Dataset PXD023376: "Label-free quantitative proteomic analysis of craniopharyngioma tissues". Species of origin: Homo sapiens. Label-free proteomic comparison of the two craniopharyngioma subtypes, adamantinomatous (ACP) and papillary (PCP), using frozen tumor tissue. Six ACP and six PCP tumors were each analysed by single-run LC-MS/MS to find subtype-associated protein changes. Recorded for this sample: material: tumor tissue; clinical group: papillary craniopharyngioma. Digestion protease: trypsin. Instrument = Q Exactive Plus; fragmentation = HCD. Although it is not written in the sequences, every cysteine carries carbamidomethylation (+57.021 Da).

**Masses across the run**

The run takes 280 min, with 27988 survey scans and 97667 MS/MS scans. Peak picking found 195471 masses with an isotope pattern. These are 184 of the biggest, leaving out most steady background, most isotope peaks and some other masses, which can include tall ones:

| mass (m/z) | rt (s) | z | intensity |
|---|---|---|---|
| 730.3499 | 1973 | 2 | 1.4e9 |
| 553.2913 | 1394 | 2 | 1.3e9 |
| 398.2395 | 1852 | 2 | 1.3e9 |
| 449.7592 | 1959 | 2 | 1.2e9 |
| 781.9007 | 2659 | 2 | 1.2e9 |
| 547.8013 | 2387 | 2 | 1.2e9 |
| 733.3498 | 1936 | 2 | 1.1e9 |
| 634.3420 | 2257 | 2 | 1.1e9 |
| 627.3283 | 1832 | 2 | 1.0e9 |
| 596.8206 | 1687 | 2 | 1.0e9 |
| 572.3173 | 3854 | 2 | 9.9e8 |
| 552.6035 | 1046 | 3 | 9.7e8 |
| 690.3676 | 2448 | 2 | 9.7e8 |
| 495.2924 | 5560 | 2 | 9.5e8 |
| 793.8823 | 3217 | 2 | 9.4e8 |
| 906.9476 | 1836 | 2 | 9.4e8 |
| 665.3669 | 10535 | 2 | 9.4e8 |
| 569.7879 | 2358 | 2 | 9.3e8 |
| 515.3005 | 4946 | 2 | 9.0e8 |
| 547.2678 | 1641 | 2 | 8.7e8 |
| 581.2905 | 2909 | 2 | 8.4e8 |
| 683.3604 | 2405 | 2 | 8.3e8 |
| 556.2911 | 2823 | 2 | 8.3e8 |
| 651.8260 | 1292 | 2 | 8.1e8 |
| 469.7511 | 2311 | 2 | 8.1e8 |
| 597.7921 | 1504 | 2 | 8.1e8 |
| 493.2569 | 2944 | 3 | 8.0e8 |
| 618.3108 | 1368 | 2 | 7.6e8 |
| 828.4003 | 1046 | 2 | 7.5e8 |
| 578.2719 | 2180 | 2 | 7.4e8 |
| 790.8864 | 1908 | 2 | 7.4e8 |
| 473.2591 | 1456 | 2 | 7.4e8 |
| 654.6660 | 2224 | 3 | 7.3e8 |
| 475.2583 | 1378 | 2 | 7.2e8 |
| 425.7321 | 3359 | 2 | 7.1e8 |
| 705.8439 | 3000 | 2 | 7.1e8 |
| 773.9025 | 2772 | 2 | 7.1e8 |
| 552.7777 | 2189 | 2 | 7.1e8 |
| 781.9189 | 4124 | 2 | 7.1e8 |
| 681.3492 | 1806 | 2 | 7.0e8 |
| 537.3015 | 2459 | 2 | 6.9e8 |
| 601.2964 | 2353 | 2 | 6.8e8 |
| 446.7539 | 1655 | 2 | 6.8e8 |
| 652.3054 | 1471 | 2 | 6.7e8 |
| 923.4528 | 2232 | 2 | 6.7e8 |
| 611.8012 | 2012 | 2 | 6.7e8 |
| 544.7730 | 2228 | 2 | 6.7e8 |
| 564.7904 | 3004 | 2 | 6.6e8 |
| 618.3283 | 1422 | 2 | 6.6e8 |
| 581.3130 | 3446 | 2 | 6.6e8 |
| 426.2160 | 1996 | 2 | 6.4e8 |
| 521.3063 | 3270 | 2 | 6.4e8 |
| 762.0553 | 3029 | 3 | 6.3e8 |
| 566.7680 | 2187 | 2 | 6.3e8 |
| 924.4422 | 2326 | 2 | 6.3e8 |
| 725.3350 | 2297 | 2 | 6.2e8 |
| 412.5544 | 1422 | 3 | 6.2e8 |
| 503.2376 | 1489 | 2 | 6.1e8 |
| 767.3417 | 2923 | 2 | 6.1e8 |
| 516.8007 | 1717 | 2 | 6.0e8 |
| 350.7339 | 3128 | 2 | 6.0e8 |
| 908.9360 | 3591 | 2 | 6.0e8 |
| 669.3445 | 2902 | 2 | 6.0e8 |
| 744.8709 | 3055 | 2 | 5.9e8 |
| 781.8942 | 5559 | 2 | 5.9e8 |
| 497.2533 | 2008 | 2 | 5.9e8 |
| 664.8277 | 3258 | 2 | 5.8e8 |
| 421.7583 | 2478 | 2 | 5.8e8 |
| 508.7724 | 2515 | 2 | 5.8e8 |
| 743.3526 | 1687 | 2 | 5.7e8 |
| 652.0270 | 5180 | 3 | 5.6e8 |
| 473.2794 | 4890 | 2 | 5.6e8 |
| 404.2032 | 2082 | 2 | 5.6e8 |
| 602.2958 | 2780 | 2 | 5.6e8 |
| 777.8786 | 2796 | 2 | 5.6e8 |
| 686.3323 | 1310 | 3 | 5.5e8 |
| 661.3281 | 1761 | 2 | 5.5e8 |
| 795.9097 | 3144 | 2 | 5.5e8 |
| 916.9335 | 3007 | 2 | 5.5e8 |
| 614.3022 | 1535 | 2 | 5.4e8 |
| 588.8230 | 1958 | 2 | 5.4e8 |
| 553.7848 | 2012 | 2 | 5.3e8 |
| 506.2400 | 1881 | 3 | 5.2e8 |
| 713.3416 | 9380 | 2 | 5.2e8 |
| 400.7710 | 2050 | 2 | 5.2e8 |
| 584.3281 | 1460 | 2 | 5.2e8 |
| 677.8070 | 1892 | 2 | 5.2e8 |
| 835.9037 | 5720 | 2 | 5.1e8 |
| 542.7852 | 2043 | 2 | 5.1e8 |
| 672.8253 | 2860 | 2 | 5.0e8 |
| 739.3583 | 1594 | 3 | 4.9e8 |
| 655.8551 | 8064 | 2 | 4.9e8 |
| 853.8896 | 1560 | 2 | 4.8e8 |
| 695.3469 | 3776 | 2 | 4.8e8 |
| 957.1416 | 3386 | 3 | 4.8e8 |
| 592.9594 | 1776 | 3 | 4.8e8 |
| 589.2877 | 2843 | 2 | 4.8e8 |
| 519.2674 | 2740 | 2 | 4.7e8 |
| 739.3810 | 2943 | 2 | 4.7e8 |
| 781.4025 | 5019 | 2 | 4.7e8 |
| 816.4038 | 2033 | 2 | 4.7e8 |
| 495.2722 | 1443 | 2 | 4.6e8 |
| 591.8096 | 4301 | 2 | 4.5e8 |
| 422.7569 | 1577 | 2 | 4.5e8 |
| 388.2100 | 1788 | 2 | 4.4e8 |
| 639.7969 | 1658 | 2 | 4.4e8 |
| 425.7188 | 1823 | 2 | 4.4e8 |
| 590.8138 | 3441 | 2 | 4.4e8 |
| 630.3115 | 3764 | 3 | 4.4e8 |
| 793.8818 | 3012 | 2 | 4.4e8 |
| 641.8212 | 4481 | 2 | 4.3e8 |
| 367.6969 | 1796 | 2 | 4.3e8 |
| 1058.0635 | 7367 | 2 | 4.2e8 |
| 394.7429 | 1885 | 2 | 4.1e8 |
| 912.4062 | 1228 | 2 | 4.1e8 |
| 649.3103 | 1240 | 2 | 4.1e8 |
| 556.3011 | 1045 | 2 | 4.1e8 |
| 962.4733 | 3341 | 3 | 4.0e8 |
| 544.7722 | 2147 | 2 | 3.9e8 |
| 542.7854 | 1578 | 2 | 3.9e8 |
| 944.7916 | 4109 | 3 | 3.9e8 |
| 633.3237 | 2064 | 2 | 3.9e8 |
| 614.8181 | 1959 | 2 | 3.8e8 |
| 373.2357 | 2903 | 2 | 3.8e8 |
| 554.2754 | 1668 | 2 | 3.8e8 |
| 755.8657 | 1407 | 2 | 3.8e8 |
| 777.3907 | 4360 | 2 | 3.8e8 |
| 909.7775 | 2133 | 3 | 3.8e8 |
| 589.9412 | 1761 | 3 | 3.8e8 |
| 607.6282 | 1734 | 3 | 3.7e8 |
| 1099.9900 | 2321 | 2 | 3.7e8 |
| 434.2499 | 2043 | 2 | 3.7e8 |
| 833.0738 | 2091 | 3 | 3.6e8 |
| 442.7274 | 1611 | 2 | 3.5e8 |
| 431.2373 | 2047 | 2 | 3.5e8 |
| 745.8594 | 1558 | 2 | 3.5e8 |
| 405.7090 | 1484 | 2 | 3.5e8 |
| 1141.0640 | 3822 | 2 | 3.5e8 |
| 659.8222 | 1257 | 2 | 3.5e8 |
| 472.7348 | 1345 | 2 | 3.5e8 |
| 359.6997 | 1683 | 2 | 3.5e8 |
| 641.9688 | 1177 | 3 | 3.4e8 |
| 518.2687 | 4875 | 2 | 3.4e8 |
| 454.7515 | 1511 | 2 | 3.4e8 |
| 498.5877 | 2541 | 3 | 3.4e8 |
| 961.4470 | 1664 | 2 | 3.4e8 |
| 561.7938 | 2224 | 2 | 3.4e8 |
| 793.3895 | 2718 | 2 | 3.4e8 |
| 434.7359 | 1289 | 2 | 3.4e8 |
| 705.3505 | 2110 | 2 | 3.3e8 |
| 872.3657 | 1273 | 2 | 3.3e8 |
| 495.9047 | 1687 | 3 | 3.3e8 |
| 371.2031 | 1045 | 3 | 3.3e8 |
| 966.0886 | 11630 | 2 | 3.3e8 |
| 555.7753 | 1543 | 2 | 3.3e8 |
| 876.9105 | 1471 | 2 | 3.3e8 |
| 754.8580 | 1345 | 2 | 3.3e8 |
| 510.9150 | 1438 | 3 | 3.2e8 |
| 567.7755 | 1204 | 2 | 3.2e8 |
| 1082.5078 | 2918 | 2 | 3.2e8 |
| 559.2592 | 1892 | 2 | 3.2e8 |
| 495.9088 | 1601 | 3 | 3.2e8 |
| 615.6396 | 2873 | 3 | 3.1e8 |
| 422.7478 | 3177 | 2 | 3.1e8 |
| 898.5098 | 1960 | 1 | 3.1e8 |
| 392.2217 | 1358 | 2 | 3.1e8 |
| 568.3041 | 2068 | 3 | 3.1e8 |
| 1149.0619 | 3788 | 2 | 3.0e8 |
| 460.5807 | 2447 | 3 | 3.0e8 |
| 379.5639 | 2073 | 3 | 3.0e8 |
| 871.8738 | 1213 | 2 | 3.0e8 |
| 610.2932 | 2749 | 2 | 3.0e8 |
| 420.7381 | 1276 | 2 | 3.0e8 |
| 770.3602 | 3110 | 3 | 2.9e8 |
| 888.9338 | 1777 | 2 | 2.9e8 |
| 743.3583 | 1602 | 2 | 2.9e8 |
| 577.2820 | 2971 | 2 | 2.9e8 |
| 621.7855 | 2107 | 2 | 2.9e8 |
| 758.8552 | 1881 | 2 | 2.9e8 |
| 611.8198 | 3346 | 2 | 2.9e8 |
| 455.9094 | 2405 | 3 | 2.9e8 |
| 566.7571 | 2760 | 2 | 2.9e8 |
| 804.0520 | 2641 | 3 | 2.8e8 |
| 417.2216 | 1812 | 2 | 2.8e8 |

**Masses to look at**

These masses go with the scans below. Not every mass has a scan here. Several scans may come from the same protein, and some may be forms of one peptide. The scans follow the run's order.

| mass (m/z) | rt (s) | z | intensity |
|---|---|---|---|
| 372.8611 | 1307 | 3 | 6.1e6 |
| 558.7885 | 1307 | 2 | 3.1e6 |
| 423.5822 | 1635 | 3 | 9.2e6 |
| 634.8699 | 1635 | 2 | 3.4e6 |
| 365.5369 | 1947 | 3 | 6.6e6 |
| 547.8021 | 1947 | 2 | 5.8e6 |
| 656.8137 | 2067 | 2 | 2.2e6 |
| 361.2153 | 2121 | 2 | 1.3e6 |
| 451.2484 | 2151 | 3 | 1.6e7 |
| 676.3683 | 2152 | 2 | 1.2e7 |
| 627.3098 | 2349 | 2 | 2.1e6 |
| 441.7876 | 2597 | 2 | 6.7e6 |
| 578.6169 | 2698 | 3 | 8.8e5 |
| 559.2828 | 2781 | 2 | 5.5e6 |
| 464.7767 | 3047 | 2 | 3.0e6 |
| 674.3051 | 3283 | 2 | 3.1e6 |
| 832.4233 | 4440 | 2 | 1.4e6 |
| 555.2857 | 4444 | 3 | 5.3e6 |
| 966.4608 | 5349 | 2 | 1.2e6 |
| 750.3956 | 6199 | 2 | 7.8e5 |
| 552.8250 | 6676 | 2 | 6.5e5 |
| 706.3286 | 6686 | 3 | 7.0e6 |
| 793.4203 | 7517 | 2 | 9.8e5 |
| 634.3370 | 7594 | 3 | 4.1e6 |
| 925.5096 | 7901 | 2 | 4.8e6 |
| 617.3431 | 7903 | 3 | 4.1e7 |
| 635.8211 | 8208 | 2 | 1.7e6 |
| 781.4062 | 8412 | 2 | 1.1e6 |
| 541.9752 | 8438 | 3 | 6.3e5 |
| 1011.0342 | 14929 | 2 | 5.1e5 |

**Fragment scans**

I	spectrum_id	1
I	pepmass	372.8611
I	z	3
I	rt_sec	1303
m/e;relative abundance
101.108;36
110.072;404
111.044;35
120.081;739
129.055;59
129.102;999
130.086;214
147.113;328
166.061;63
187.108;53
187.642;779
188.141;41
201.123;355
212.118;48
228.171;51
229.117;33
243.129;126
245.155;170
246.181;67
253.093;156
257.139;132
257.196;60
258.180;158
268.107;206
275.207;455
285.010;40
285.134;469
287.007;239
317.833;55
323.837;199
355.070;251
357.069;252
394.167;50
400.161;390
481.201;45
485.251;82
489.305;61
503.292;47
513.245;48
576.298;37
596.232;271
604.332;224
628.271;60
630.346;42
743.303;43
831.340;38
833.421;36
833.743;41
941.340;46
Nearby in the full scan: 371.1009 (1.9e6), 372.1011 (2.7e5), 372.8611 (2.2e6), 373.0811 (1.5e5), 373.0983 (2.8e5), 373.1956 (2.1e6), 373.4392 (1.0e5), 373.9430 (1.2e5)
Annotation:
* 129.102 = y1-H2O
* 187.642 = y3++
* 120.081 = F immonium
* 285.134 = b2
* 275.207 = y2
* 110.072 = H immonium
* 400.161 = b3
* 201.123 = DI-CO internal
* 147.113 = y1
* 604.332 = y5
* 130.086 = y1-NH3
* 323.837 = y8+++
* 245.155 = y4++
* 258.180 = y2-NH3
* 253.093 = HD internal
* 257.139 = a2
* 485.251 = y8++
* 489.305 = y4
* 257.196 = y2-H2O
* 628.271 = b5
* 228.171 = VK internal
* 513.245 = b4
* 481.201 = HDID internal
* 743.303 = b6
* 101.108 = K immonium
* 229.117 = DI internal
Ranked matches:
* FHDIDDVKK (almost certain)

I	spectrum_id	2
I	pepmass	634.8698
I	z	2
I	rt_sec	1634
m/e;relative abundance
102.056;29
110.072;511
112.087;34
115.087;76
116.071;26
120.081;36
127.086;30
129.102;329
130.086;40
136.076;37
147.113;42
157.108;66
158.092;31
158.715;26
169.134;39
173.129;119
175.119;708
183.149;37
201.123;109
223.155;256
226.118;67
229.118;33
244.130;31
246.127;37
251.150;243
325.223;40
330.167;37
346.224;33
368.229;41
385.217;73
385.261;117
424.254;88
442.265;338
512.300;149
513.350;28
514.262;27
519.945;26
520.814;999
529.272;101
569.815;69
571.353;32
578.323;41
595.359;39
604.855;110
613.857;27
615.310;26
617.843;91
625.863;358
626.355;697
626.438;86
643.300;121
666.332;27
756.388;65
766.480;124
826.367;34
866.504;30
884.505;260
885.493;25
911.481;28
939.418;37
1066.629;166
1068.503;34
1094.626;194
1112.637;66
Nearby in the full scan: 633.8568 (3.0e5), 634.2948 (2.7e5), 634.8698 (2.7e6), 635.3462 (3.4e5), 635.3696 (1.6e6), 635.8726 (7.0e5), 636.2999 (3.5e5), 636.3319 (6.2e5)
Annotation:
* 520.814 = y8++
* 175.119 = y1
* 626.355 = precursor-NH3++
* 625.863 = precursor-H2O++
* 884.505 = y7
* 1094.626 = b9
* 1066.629 = a9
* 512.300 = y8-NH3++
* 643.300 = b5
* 385.261 = y3
* 201.123 = a2
* 626.438 = y5
* 385.217 = b3
* 569.815 = y9-NH3++
* 157.108 = y1-H2O
* 756.388 = b6
* 368.229 = y3-NH3
* 578.323 = y9++
* 112.087 = R-NH3 immonium
* 229.118 = b2
* 158.092 = y1-NH3
* 866.504 = y7-H2O
* 102.056 = E immonium
* 513.350 = y4
* 514.262 = b4
* 615.310 = a5
Ranked matches:
* LDREEIKPIR (almost certain)
Another precursor seems to contribute: SLEICHPQER, 2+, precursor 634.81. Ions: b3 330.167, y4 529.272, y5 666.332, y6 826.367

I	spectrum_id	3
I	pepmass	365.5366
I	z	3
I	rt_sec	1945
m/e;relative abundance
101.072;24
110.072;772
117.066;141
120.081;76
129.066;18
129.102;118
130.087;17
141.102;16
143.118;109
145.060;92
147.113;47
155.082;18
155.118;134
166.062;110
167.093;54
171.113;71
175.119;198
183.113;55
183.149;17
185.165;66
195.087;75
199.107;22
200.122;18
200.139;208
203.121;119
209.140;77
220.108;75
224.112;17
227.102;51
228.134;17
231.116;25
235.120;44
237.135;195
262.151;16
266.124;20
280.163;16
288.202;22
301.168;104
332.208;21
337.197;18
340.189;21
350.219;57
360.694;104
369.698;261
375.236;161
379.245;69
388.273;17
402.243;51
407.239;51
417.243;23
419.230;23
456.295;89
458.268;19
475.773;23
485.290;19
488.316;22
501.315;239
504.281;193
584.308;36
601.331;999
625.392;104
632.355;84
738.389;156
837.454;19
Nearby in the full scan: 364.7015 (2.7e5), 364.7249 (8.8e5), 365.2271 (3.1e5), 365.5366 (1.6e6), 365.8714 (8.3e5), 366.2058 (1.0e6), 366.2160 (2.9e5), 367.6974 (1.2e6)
Annotation:
* 601.331 = y5
* 110.072 = H immonium
* 369.698 = y6++
* 175.119 = y1
* 237.135 = VH internal
* 504.281 = y4
* 375.236 = y3
* 738.389 = y6
* 117.066 = a2
* 143.118 = GL-CO internal
* 301.168 = y5++
* 145.060 = b2
* 209.140 = VH-CO internal
* 171.113 = GL internal
* 350.219 = LVH internal
* 227.102 = PE internal
* 407.239 = GLVH internal
* 235.120 = HP internal
* 584.308 = y5-NH3
* 419.230 = y7++
* 475.773 = y8++
* 199.107 = PE-CO internal
* 340.189 = PEL internal
* 837.454 = y7
* 262.151 = y2
Ranked matches:
* SGLVHPELSR (almost certain)

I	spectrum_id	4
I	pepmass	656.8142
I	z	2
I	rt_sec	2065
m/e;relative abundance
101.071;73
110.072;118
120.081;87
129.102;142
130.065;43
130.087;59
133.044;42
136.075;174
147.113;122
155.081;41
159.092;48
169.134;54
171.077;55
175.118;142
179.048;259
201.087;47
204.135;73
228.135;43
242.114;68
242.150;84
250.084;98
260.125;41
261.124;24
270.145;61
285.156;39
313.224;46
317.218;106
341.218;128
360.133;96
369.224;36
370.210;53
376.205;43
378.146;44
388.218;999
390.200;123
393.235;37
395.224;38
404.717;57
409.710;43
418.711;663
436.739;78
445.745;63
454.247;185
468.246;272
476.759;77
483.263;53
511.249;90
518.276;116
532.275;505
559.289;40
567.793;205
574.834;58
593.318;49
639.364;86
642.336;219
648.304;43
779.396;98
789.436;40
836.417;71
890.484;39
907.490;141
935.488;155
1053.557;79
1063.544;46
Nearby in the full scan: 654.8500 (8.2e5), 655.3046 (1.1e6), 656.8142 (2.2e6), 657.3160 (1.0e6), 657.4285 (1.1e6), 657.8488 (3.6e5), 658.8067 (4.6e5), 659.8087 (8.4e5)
Annotation:
* 418.711 = b7++
* 532.275 = b9++
* 468.246 = b8++
* 179.048 = y1
* 642.336 = b5
* 567.793 = b10++
* 935.488 = b8
* 907.490 = a8
* 390.200 = b6++
* 110.072 = H immonium
* 250.084 = y2
* 779.396 = b6
* 360.133 = y3-H2O
* 101.071 = Q immonium
* 836.417 = b7
* 159.092 = W immonium
* 1063.544 = b9
* 378.146 = y3
* 648.304 = precursor-NH3++
* 228.135 = VQ internal
* 409.710 = b7-H2O++
* 133.044 = C(cam) immonium
* 285.156 = GVQ internal
Ranked matches:
* RLWADHGVQAC (almost certain)

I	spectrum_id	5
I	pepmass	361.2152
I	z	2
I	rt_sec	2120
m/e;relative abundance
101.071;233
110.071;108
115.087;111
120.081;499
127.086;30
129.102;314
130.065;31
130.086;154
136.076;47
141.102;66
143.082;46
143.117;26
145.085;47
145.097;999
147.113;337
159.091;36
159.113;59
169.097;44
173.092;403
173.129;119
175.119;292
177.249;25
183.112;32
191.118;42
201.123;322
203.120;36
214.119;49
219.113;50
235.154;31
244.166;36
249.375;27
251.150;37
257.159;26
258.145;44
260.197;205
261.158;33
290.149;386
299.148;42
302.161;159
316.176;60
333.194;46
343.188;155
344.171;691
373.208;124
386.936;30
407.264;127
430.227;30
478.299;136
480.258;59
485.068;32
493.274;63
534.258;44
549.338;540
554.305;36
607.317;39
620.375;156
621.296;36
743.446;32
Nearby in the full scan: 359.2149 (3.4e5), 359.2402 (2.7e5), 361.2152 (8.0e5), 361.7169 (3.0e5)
Annotation:
* 145.097 = a2
* 549.338 = y5
* 120.081 = F immonium
* 173.092 = b2
* 290.149 = AAF internal
* 147.113 = y1
* 129.102 = y1-H2O
* 260.197 = y2
* 620.375 = y6
* 130.086 = y1-NH3
* 478.299 = y4
* 407.264 = y3
* 115.087 = AA-CO internal
* 219.113 = AF internal
* 214.119 = AAA internal
* 143.082 = AA internal
* 191.118 = AF-CO internal
* 261.158 = FL internal
Ranked matches:
* TAAAFLK (almost certain)

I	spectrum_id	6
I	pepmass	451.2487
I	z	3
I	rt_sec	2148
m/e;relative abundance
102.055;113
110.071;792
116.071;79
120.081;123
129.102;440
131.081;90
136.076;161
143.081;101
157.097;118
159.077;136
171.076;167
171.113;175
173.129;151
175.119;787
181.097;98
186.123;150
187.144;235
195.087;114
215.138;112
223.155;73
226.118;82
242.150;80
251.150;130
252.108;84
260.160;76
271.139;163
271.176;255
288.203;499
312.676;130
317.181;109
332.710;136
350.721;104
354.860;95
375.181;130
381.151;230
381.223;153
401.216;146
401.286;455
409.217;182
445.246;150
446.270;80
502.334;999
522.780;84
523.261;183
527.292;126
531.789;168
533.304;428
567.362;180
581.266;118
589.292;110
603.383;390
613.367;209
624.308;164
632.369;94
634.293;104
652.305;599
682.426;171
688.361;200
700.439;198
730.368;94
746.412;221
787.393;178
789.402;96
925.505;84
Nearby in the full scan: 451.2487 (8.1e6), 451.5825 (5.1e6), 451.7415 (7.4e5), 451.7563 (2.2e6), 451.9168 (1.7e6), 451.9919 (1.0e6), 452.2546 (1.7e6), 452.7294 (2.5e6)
Annotation:
* 502.334 = y4
* 110.071 = H immonium
* 175.119 = y1
* 652.305 = b7
* 288.203 = y2
* 401.286 = y3
* 603.383 = y5
* 271.176 = y2-NH3
* 187.144 = TI-CO internal
* 381.151 = HGGE internal
* 700.439 = y6
* 523.261 = b6
* 409.217 = b4
* 682.426 = y6-H2O
* 531.789 = y10-H2O++
* 624.308 = a7
* 381.223 = a4
* 445.246 = precursor-H2O+++
* 159.077 = b2
* 251.150 = LH internal
* 375.181 = b8++
* 195.087 = HG internal
* 102.055 = E immonium
* 215.138 = TI internal
* 634.293 = b7-H2O
* 350.721 = y6++
* 131.081 = a2
* 925.505 = y9-H2O
* 252.108 = HGG internal
* 223.155 = LH-CO internal
Ranked matches:
* ASLHGGEPTTIIR (almost certain)

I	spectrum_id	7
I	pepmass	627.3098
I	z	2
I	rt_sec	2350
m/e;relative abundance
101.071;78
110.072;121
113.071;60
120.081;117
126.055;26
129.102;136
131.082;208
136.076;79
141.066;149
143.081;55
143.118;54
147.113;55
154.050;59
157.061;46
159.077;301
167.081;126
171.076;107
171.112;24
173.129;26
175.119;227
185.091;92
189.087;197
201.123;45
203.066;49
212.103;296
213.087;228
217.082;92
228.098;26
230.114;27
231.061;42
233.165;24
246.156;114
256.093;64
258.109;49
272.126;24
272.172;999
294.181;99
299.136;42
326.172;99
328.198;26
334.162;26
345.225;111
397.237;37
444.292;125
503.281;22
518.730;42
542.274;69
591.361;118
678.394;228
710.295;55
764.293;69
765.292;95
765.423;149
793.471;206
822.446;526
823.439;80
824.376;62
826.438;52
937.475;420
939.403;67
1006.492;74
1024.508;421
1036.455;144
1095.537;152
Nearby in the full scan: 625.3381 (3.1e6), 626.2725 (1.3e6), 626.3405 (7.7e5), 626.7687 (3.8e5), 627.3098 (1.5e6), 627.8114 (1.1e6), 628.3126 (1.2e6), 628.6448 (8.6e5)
Annotation:
* 822.446 = y8
* 1024.508 = y10
* 937.475 = y9
* 159.077 = b2
* 212.103 = b3-H2O
* 678.394 = y6
* 175.119 = y1
* 131.082 = a2
* 1095.537 = y11
* 141.066 = b2-H2O
* 765.423 = y7
* 444.292 = y4
* 591.361 = y5
* 120.081 = F immonium
* 246.156 = y2
* 345.225 = y3
* 1006.492 = y10-H2O
* 143.118 = VA-CO internal
* 203.066 = SD internal
* 299.136 = b4-H2O
* 230.114 = b3
* 328.198 = y3-NH3
* 171.112 = VA internal
Ranked matches:
* ASASDGSSFVVAR (almost certain)

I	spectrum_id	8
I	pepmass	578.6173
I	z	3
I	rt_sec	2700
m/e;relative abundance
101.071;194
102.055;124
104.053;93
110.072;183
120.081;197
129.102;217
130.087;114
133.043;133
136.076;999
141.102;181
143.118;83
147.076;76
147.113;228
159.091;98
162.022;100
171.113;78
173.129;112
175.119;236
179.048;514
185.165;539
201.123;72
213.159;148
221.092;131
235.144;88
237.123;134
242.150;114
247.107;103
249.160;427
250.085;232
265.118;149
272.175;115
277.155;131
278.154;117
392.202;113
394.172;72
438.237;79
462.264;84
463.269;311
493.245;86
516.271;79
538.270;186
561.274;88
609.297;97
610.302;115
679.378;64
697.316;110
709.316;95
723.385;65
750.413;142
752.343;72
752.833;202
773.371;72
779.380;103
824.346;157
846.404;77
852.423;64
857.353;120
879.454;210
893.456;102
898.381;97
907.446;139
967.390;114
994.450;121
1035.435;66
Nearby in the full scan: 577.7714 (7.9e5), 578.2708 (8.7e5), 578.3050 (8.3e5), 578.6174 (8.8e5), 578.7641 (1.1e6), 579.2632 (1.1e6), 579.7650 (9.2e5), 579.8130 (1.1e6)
Annotation:
* 136.076 = Y immonium
* 185.165 = a2
* 147.113 = y1
* 129.102 = y1-H2O
* 752.833 = y13-NH3++
* 101.071 = Q immonium
* 538.270 = y4
* 110.072 = H immonium
* 213.159 = b2
* 133.043 = C(cam) immonium
* 102.055 = E immonium
* 278.154 = y2
* 130.087 = y1-NH3
* 697.316 = y12++
* 898.381 = y7
* 104.053 = M immonium
* 752.343 = y13-H2O++
* 1035.435 = y8
Ranked matches:
* VLQGSITHCAEPYMK (almost certain)

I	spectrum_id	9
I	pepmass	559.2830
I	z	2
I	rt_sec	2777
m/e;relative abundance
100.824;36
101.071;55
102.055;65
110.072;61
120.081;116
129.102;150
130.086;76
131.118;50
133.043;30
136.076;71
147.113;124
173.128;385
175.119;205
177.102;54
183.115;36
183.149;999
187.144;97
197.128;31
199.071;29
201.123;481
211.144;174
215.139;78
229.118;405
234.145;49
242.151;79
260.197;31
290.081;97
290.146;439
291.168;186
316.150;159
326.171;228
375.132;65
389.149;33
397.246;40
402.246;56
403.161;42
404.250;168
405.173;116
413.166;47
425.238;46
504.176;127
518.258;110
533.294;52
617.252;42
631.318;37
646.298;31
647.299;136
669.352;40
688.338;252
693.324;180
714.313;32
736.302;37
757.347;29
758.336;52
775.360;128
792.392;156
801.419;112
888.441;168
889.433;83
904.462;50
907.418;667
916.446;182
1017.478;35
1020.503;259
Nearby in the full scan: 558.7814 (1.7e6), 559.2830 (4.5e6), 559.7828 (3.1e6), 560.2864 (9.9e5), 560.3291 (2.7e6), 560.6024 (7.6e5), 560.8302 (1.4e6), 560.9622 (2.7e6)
Annotation:
* 183.149 = a2
* 907.418 = y8
* 201.123 = ID-CO internal
* 229.118 = ID internal
* 1020.503 = y9
* 326.171 = b3
* 291.168 = y3
* 693.324 = y6
* 211.144 = b2
* 404.250 = y4
* 792.392 = y7
* 129.102 = y1-H2O
* 775.360 = y7-NH3
* 504.176 = DVCE internal
* 147.113 = y1
* 290.081 = CE internal
* 130.086 = y1-NH3
* 375.132 = DVC internal
* 102.055 = E immonium
* 533.294 = y5
* 234.145 = y2
* 425.238 = b4
* 397.246 = a4
* 389.149 = VCE internal
* 714.313 = b6
* 133.043 = C(cam) immonium
Ranked matches:
* PIDVCEIGSK (almost certain)

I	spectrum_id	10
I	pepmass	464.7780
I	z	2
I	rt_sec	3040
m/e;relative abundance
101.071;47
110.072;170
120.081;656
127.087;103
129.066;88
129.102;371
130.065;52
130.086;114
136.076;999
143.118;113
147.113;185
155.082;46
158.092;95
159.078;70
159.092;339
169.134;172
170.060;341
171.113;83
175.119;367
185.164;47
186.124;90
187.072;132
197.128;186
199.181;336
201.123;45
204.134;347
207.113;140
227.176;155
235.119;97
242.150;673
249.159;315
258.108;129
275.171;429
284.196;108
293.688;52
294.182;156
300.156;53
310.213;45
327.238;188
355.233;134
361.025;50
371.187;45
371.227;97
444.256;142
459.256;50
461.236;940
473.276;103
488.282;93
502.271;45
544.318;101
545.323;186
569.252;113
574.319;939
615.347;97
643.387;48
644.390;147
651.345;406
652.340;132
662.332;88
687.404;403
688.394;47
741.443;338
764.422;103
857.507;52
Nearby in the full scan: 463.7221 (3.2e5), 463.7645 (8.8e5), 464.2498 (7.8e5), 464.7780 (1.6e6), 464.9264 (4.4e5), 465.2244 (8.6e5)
Annotation:
* 461.236 = y5
* 574.319 = y6
* 242.150 = b3
* 275.171 = y3
* 687.404 = y7
* 129.102 = y1-H2O
* 204.134 = y2
* 327.238 = a4
* 147.113 = y1
* 355.233 = b4
* 258.108 = GEA internal
* 130.086 = y1-NH3
* 284.196 = GLL internal
* 764.422 = b9-H2O
* 186.124 = y2-H2O
* 129.066 = b2
* 300.156 = LGE internal
* 857.507 = y9
* 101.071 = a2
Ranked matches:
* AGLLLGEAGK (almost certain)

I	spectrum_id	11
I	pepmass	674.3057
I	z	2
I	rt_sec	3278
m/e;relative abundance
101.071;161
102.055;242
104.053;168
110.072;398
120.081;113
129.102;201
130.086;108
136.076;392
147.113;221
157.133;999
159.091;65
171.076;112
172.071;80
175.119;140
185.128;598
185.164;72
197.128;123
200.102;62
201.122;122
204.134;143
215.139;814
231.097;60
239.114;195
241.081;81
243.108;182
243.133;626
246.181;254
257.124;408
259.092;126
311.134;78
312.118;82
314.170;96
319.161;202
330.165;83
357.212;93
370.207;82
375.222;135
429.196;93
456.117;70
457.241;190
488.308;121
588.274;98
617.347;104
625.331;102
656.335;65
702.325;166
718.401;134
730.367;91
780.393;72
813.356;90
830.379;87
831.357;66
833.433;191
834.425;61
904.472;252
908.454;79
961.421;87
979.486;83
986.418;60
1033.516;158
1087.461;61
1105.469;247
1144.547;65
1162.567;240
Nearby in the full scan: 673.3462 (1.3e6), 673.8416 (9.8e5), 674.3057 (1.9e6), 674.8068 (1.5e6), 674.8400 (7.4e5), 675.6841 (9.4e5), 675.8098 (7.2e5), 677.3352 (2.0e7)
Annotation:
* 215.139 = a2
* 243.133 = b2
* 257.124 = y2
* 110.072 = H immonium
* 1105.469 = y10
* 102.055 = y1-H2O
* 239.114 = y2-H2O
* 457.241 = y4
* 104.053 = M immonium
* 702.325 = y6
* 101.071 = Q immonium
* 588.274 = y5
* 813.356 = y7-NH3
* 830.379 = y7
* 961.421 = y8
* 330.165 = b3
* 370.207 = y3
* 1087.461 = y10-H2O
Ranked matches:
* LESGMQNMSIHT (almost certain)

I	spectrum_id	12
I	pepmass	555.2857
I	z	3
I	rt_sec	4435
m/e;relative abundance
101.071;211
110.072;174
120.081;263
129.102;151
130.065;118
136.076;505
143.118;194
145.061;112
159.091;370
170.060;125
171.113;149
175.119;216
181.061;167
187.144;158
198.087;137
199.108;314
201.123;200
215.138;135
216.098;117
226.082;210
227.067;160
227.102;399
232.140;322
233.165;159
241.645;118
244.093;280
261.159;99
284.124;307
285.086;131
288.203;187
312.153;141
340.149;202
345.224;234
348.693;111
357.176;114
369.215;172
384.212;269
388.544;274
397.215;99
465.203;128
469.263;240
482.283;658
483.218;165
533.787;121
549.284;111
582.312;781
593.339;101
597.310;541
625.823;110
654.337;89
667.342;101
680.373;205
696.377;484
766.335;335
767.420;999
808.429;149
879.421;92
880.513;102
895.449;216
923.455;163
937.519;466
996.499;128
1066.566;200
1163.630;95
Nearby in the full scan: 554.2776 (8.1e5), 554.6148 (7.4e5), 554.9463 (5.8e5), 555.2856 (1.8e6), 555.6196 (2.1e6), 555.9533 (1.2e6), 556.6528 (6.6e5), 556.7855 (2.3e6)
Annotation:
* 767.420 = y7
* 582.312 = y11++
* 482.283 = y4
* 597.310 = y5
* 696.377 = y6
* 937.519 = y9
* 227.102 = PE internal
* 766.335 = b8-H2O
* 232.140 = y2
* 199.108 = PE-CO internal
* 284.124 = PEG internal
* 244.093 = b2
* 384.212 = y7++
* 469.263 = y9++
* 345.224 = y3
* 175.119 = y1
* 101.071 = a1
* 226.082 = b2-H2O
* 340.149 = b3-NH3
* 1066.566 = y10
* 143.118 = LG-CO internal
* 110.072 = H immonium
* 483.218 = b5-H2O
* 227.067 = b2-NH3
* 171.113 = LG internal
* 533.787 = y10++
* 241.645 = y4++
* 216.098 = a2
* 357.176 = b3
* 145.061 = GS internal
* 549.284 = precursor-H2O+++
* 348.693 = y6++
* 625.823 = y12++
* 879.421 = b9-H2O
* 654.337 = y13++
Ranked matches:
* QDLGSPEGIAVDHLGR (almost certain)

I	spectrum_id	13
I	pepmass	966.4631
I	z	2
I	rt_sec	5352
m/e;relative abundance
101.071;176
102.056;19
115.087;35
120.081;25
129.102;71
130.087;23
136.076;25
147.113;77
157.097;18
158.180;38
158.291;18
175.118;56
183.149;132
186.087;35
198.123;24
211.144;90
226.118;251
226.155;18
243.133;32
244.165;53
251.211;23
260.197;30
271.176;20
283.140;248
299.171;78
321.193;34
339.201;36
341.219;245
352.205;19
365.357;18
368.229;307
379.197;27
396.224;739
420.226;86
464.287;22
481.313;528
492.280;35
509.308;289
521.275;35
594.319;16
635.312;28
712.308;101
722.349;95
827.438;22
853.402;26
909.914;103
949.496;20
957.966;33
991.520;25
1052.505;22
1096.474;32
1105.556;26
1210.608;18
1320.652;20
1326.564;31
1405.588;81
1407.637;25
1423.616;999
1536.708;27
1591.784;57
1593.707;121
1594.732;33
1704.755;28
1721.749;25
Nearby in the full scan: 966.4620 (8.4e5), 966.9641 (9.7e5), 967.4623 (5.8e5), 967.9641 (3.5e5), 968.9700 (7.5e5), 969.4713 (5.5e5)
Annotation:
* 1423.616 = y12
* 396.224 = b4
* 481.313 = a5
* 368.229 = a4
* 509.308 = b5
* 226.118 = PQ internal
* 283.140 = PQG internal
* 101.071 = Q immonium
* 183.149 = a2
* 1593.707 = y14
* 909.914 = y16++
* 712.308 = y12++
* 722.349 = y6
* 211.144 = b2
* 420.226 = y3
* 1405.588 = y12-H2O
* 299.171 = QGL internal
* 147.113 = y1
* 129.102 = y1-H2O
* 339.201 = b3
* 521.275 = y4
* 492.280 = b5-NH3
* 186.087 = QG internal
* 321.193 = b3-H2O
* 1326.564 = y11
* 260.197 = y2
* 635.312 = y5
* 1704.755 = y15-NH3
* 379.197 = b4-NH3
* 1536.708 = y13
* 198.123 = PQ-CO internal
* 130.087 = y1-NH3
* 949.496 = b9
* 102.056 = E immonium
Ranked matches:
* LPQGLPAE(+14.02)ENM(+15.99)SNTCLK (about even)
* LPQGLPAEE(+14.02)NM(+15.99)SNTCLK (about even)
* LPQGLP(+15.99)AE(+14.02)ENMSNTCLK (less likely)

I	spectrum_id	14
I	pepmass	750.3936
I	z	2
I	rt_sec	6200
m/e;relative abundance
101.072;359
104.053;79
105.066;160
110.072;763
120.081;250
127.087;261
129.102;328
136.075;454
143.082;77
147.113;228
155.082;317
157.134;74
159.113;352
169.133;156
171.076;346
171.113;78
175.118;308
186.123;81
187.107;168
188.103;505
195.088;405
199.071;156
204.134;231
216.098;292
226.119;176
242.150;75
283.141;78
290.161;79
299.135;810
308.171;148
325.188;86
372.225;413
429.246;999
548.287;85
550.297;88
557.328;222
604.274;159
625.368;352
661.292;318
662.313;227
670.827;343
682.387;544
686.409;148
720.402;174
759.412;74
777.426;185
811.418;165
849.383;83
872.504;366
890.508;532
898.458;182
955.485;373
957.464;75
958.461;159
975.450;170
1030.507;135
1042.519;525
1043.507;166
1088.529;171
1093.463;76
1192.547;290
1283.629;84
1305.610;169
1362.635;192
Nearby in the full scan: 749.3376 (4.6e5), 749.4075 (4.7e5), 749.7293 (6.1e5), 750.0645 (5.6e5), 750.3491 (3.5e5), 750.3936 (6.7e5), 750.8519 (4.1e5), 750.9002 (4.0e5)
Annotation:
* 101.072 = Q immonium
* 129.102 = y1-H2O
* 661.292 = y6
* 147.113 = y1
* 1088.529 = y10
* 975.450 = y9
* 604.274 = y5
* 171.113 = b2
Ranked matches:
* LGLQLNSLGPEACK (highly likely)

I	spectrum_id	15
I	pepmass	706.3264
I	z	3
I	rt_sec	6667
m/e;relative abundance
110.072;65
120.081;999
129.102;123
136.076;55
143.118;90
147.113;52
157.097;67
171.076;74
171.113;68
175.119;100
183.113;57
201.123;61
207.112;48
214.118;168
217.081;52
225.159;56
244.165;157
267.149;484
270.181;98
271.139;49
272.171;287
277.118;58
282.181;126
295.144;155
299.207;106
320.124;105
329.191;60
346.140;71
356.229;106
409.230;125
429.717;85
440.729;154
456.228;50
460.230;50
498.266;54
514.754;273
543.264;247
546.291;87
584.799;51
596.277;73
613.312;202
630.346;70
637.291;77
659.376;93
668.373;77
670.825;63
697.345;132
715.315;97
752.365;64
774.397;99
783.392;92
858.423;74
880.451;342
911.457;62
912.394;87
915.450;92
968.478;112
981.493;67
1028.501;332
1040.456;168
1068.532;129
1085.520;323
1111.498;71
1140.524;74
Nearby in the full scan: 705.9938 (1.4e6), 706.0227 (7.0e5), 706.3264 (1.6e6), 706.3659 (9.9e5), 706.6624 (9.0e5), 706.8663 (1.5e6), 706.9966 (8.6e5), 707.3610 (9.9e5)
Annotation: no ion series assigned
Ranked matches: unknown

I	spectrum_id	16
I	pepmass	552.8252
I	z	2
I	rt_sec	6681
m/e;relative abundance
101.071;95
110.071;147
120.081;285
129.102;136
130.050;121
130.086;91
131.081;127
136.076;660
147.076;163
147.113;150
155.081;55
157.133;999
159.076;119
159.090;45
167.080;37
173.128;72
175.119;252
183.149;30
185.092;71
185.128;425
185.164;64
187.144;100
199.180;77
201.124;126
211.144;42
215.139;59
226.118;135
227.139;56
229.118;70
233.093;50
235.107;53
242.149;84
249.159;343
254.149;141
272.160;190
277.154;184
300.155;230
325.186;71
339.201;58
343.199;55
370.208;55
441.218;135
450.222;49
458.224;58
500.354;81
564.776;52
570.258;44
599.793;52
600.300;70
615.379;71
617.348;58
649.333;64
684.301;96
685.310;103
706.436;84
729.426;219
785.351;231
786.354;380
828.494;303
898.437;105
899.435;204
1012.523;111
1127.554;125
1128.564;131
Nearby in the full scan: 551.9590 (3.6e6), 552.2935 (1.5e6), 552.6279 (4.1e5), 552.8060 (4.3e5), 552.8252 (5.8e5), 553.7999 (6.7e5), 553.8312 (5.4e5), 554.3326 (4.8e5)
Annotation:
* 136.076 = Y immonium
* 249.159 = a2
* 828.494 = y7
* 175.119 = y1
* 729.426 = y6
* 277.154 = b2
* 500.354 = y4
* 615.379 = y5
Ranked matches:
* YLVNDLVLR (almost certain)
Another precursor seems to contribute: ALSAIADLLTNEHER, 3+, precursor 551.63. Ions: b2 185.128, b3 272.160, b4 343.199, y3 441.218, y5 684.301, y6 785.351, y7 898.437

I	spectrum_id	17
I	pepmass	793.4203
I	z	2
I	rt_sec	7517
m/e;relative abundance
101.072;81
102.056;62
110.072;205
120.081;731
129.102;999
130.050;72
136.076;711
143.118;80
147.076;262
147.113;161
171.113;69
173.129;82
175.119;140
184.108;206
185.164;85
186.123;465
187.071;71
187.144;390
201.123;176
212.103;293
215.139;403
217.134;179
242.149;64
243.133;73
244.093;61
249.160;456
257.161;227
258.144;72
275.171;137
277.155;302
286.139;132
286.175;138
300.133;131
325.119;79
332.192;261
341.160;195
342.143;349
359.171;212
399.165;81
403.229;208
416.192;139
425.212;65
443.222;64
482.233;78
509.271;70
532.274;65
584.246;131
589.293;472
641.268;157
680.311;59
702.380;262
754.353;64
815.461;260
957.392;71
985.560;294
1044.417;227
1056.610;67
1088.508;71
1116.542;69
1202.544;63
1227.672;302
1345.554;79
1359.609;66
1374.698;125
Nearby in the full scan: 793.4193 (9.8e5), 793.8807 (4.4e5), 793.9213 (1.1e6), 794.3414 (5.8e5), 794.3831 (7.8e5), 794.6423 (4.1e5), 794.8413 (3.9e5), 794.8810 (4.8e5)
Annotation:
* 120.081 = F immonium
* 589.293 = y6
* 186.123 = GK internal
* 342.143 = b3-NH3
* 1227.672 = y13
* 985.560 = y10
* 212.103 = b2
* 702.380 = y7
* 147.076 = y1
* 332.192 = y3
* 815.461 = y8
* 257.161 = y2-H2O
* 359.171 = b3
* 403.229 = y4
* 184.108 = a2
* 341.160 = b3-H2O
* 641.268 = b7-NH3
* 416.192 = b4
* 275.171 = y2
* 584.246 = b6-NH3
* 399.165 = b4-NH3
* 101.072 = Q immonium
* 143.118 = GL-CO internal
* 130.050 = y1-NH3
* 258.144 = y2-NH3
* 187.071 = GE internal
* 171.113 = GL internal
* 1056.610 = y11
* 532.274 = y5
* 242.149 = AGL internal
* 754.353 = b8-NH3
* 102.056 = E immonium
Ranked matches:
* NPFGNAGLLLGEAGKQ (almost certain)

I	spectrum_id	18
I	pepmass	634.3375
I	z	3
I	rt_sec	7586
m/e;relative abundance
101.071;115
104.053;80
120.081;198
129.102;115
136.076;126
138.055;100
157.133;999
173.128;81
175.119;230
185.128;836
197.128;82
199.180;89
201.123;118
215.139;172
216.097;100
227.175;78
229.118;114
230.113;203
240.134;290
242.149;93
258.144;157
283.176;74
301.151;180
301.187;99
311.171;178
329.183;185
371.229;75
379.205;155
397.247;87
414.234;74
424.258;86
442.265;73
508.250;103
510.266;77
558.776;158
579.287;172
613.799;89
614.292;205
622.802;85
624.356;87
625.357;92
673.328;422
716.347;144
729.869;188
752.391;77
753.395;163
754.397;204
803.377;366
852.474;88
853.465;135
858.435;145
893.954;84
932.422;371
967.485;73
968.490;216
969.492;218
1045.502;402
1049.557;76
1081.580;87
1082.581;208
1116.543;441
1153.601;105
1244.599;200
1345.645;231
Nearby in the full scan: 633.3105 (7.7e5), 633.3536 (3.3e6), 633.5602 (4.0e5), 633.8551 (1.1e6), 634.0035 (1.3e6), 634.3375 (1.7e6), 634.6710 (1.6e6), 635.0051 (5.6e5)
Annotation: no ion series assigned
Ranked matches: not identified

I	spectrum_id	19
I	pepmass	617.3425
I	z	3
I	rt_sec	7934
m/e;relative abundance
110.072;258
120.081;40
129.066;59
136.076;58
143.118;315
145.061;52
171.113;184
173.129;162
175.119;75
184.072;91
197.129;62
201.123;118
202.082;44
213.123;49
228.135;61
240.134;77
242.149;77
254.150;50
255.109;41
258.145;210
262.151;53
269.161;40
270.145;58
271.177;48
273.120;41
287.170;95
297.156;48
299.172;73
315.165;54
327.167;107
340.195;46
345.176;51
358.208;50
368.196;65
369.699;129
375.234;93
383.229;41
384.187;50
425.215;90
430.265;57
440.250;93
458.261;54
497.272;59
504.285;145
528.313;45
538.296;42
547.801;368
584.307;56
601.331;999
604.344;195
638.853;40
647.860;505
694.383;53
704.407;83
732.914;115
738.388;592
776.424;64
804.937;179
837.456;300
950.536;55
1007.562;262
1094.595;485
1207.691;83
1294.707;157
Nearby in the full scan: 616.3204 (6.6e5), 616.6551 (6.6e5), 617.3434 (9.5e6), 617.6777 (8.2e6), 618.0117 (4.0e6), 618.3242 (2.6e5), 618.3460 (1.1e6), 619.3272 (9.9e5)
Compared with scan 3, the neutral mass is about 755.42 Da heavier. Shared peaks include scan 3's y1, y2, y3, y4, y5, y6, y6++ and y7.
Annotation:
* 601.331 = y5
* 738.388 = y6
* 647.860 = y12++
* 1094.595 = y10
* 547.801 = y10++
* 143.118 = GL-CO internal
* 837.456 = y7
* 1007.562 = y9
* 110.072 = H immonium
* 258.145 = LGS internal
* 604.344 = y11++
* 171.113 = GL internal
* 804.937 = y16++
* 173.129 = LS-CO internal
* 1294.707 = y12
* 504.285 = y4
* 369.699 = y6++
* 201.123 = LS internal
* 732.914 = y14++
* 375.234 = y3
* 184.072 = GSG-H2O internal
* 425.215 = b6-H2O
* 1207.691 = y11
* 704.407 = y13++
* 242.149 = b3
* 240.134 = LGS-H2O internal
* 175.119 = y1
* 299.172 = b4
* 368.196 = b5-H2O
* 776.424 = y15++
* 228.135 = GLG internal
* 129.066 = b2
* 584.307 = y5-NH3
* 950.536 = y8
* 315.165 = GLGS internal
* 262.151 = y2
* 145.061 = GS internal
* 345.176 = SGLS internal
* 358.208 = y3-NH3
* 271.177 = a4
* 202.082 = GSG internal
* 538.296 = b7-H2O
* 638.853 = y12-H2O++
Ranked matches:
* AGLGSGLSLSGLVHPELSR (almost certain)

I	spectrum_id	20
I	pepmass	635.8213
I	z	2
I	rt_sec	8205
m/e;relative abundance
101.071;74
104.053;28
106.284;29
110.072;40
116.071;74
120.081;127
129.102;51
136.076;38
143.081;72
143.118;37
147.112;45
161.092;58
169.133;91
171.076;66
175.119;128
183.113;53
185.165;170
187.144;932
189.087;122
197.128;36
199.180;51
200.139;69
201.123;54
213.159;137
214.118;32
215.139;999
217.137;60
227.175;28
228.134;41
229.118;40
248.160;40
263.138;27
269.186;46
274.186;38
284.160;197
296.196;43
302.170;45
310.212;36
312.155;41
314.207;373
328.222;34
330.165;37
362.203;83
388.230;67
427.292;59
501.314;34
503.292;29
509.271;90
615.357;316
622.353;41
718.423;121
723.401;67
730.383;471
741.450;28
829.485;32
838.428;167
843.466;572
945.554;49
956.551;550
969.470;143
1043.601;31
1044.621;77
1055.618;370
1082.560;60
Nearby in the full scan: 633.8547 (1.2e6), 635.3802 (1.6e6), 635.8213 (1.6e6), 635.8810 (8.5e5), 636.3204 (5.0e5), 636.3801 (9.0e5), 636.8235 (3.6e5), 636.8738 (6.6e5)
Annotation:
* 284.160 = b3-H2O
* 838.428 = y7
* 969.470 = y8
* 120.081 = F immonium
* 189.087 = b2
* 509.271 = y4
* 362.203 = y3
* 723.401 = y6
* 171.076 = b2-H2O
* 1082.560 = y9
* 161.092 = a2
* 129.102 = y1-H2O
* 302.170 = b3
* 147.112 = y1
* 622.353 = y5
* 248.160 = y2
* 104.053 = M immonium
Ranked matches:
* STLMDTLFNTK (almost certain)

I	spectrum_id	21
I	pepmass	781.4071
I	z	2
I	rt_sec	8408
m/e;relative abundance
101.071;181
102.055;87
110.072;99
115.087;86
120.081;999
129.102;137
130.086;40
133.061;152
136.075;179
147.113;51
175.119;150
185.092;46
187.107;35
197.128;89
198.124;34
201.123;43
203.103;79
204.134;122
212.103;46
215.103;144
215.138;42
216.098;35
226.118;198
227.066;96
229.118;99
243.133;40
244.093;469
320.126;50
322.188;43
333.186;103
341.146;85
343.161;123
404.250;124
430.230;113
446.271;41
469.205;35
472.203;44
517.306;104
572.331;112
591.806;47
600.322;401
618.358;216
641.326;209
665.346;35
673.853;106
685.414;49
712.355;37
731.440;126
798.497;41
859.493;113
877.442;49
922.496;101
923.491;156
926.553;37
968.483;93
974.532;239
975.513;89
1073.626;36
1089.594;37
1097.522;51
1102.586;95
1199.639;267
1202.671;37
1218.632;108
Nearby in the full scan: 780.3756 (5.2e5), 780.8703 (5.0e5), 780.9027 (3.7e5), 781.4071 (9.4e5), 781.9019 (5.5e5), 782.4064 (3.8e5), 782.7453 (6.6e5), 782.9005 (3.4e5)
Annotation:
* 120.081 = F immonium
* 101.071 = Q immonium
* 175.119 = y1
* 572.331 = y4
* 110.072 = H immonium
* 102.055 = E immonium
* 203.103 = a2
* 685.414 = y5
* 322.188 = y2
* 798.497 = y6
* 926.553 = y7
* 1202.671 = y9
* 1073.626 = y8
Ranked matches:
* TEEEFQLLHIFR (highly likely)
Another precursor seems to contribute: VDFPQDQLTALTGR, 2+, precursor 780.90. Ions: b2 215.103, y3 333.186, y4 446.271, y5 517.306, y6 618.358, y7 731.440, y9 974.532, y10 1102.586, y11 1199.639

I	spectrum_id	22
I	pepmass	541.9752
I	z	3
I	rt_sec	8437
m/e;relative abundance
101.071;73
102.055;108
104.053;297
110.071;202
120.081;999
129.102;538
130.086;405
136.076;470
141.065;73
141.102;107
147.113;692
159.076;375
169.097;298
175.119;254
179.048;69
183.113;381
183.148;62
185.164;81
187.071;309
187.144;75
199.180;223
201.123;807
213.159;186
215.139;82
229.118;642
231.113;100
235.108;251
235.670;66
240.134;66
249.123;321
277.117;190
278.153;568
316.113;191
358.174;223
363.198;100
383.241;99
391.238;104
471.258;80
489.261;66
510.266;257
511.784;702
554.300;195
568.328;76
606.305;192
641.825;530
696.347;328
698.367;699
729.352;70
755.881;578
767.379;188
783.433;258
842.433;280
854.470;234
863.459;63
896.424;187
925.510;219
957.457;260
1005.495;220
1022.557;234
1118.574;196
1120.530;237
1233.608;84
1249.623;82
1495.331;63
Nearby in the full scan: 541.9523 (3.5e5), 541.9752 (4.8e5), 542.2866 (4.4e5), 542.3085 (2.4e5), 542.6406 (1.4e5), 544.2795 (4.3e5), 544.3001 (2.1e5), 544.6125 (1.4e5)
Annotation:
* 120.081 = F immonium
* 511.784 = y10++
* 147.113 = y1
* 129.102 = y1-H2O
* 130.086 = y1-NH3
* 249.123 = a2
* 783.433 = y7
* 854.470 = y8
* 1022.557 = y10
* 358.174 = b3-H2O
* 925.510 = y9
* 110.071 = H immonium
* 277.117 = b2
* 102.055 = a1
* 383.241 = y3
* 471.258 = b4-H2O
* 568.328 = y11++
* 240.134 = PAA internal
Ranked matches:
* EFVLLPAASELAHVK (almost certain)

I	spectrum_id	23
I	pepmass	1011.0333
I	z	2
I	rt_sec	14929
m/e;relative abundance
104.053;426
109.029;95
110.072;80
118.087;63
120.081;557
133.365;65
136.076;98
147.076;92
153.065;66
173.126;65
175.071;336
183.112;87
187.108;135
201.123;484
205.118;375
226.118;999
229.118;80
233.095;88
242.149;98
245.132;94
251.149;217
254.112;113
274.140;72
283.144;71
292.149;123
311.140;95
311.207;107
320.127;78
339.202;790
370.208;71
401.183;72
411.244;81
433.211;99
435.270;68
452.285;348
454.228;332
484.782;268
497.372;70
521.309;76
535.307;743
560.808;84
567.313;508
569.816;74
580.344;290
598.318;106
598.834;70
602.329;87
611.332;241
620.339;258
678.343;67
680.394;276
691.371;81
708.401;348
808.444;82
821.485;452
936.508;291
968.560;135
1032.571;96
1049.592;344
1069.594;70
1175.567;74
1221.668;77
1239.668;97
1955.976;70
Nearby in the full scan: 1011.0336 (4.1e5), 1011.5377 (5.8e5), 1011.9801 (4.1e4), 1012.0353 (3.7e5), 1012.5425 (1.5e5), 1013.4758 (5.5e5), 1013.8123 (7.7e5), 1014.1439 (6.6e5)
Annotation:
* 339.202 = IPQ internal
* 120.081 = F immonium
* 567.313 = b5
* 201.123 = a2
* 104.053 = M immonium
* 205.118 = y2
* 452.285 = IPQI internal
* 708.401 = PQILQQ internal
* 1049.592 = b9
* 454.228 = b4
* 936.508 = b8
* 580.344 = PQILQ internal
* 680.394 = b6
* 187.108 = y2-H2O
* 292.149 = y3
* 433.211 = STML internal
* 1032.571 = b9-NH3
* 808.444 = b7
* 229.118 = b2
* 320.127 = STM internal
* 274.140 = y3-H2O
* 370.208 = LQQ internal
* 118.087 = y1
Ranked matches:
* DIPQILQQIFTSTMLSSV (almost certain)

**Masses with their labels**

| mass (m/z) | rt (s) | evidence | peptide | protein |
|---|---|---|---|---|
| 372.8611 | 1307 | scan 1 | FHDIDDVKK | PPA2 |
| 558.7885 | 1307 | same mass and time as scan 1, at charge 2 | FHDIDDVKK | PPA2 |
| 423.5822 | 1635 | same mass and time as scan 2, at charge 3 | LDREEIKPIR | CPT1A |
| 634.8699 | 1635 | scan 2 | LDREEIKPIR | CPT1A |
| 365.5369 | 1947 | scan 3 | SGLVHPELSR | ACADVL |
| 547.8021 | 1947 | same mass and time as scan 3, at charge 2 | SGLVHPELSR | ACADVL |
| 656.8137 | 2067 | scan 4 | RLWADHGVQAC | GNAI2 |
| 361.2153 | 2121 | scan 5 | TAAAFLK | LAP3 |
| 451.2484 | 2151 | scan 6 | ASLHGGEPTTIIR | NID1 |
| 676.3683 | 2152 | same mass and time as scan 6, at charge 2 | ASLHGGEPTTIIR | NID1 |
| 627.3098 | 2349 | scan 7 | ASASDGSSFVVAR | GLIPR2 |
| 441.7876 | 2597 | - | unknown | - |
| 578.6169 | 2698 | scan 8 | VLQGSITHCAEPYMK | DOCK9 |
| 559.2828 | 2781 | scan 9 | PIDVCEIGSK | PPA2 (or a close relative) |
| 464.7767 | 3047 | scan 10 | AGLLLGEAGK | ACADVL |
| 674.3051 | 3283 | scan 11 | LESGMQNMSIHT | KRT8 (or a close relative) |
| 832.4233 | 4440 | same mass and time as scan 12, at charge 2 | QDLGSPEGIAVDHLGR | NID1 |
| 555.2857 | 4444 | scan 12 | QDLGSPEGIAVDHLGR | NID1 |
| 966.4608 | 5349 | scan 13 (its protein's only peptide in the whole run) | LPQGLPAE(+14.02)ENM(+15.99)SNTCLK (site uncertain) | MRPL30 (rests on one peptide) |
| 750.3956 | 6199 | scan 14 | LGLQLNSLGPEACK | NLRX1 |
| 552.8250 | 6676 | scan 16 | YLVNDLVLR | CYP11A1 |
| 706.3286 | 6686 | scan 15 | unknown | - |
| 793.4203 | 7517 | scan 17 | NPFGNAGLLLGEAGKQ | ACADVL |
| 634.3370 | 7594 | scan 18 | unknown | - |
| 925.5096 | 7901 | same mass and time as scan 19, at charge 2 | AGLGSGLSLSGLVHPELSR | ACADVL |
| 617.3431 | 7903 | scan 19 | AGLGSGLSLSGLVHPELSR | ACADVL |
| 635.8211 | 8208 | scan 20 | STLMDTLFNTK | SEPTIN11 (or a close relative) |
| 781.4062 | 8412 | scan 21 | TEEEFQLLHIFR | NLRX1 |
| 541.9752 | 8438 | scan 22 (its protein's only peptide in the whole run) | EFVLLPAASELAHVK | PRKD2 (rests on one peptide) |
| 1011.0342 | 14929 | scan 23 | DIPQILQQIFTSTMLSSV | VWA8 |

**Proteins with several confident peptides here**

- Scans 1 and 9: 2 peptides of Inorganic pyrophosphatase 2, mitochondrial (PPA2, Q9H2U2). These scans cover residues 167-176 and 217-225 of its 334 residues. 1 of the peptides could also come from a close relative.
- Scans 3, 10, 17 and 19: 4 peptides of Very long-chain specific acyl-CoA dehydrogenase, mitochondrial (ACADVL, P49748). These scans cover residues 493-508 and 513-531 of its 655 residues.
- Scans 6 and 12: 2 peptides of Nidogen-1 (NID1, P14543). These scans cover residues 1005-1033 of its 1247 residues.
- Scans 14 and 21: 2 peptides of NLR family member X1 (NLRX1, Q86UT6). These scans cover residues 459-470 and 755-768 of its 975 residues.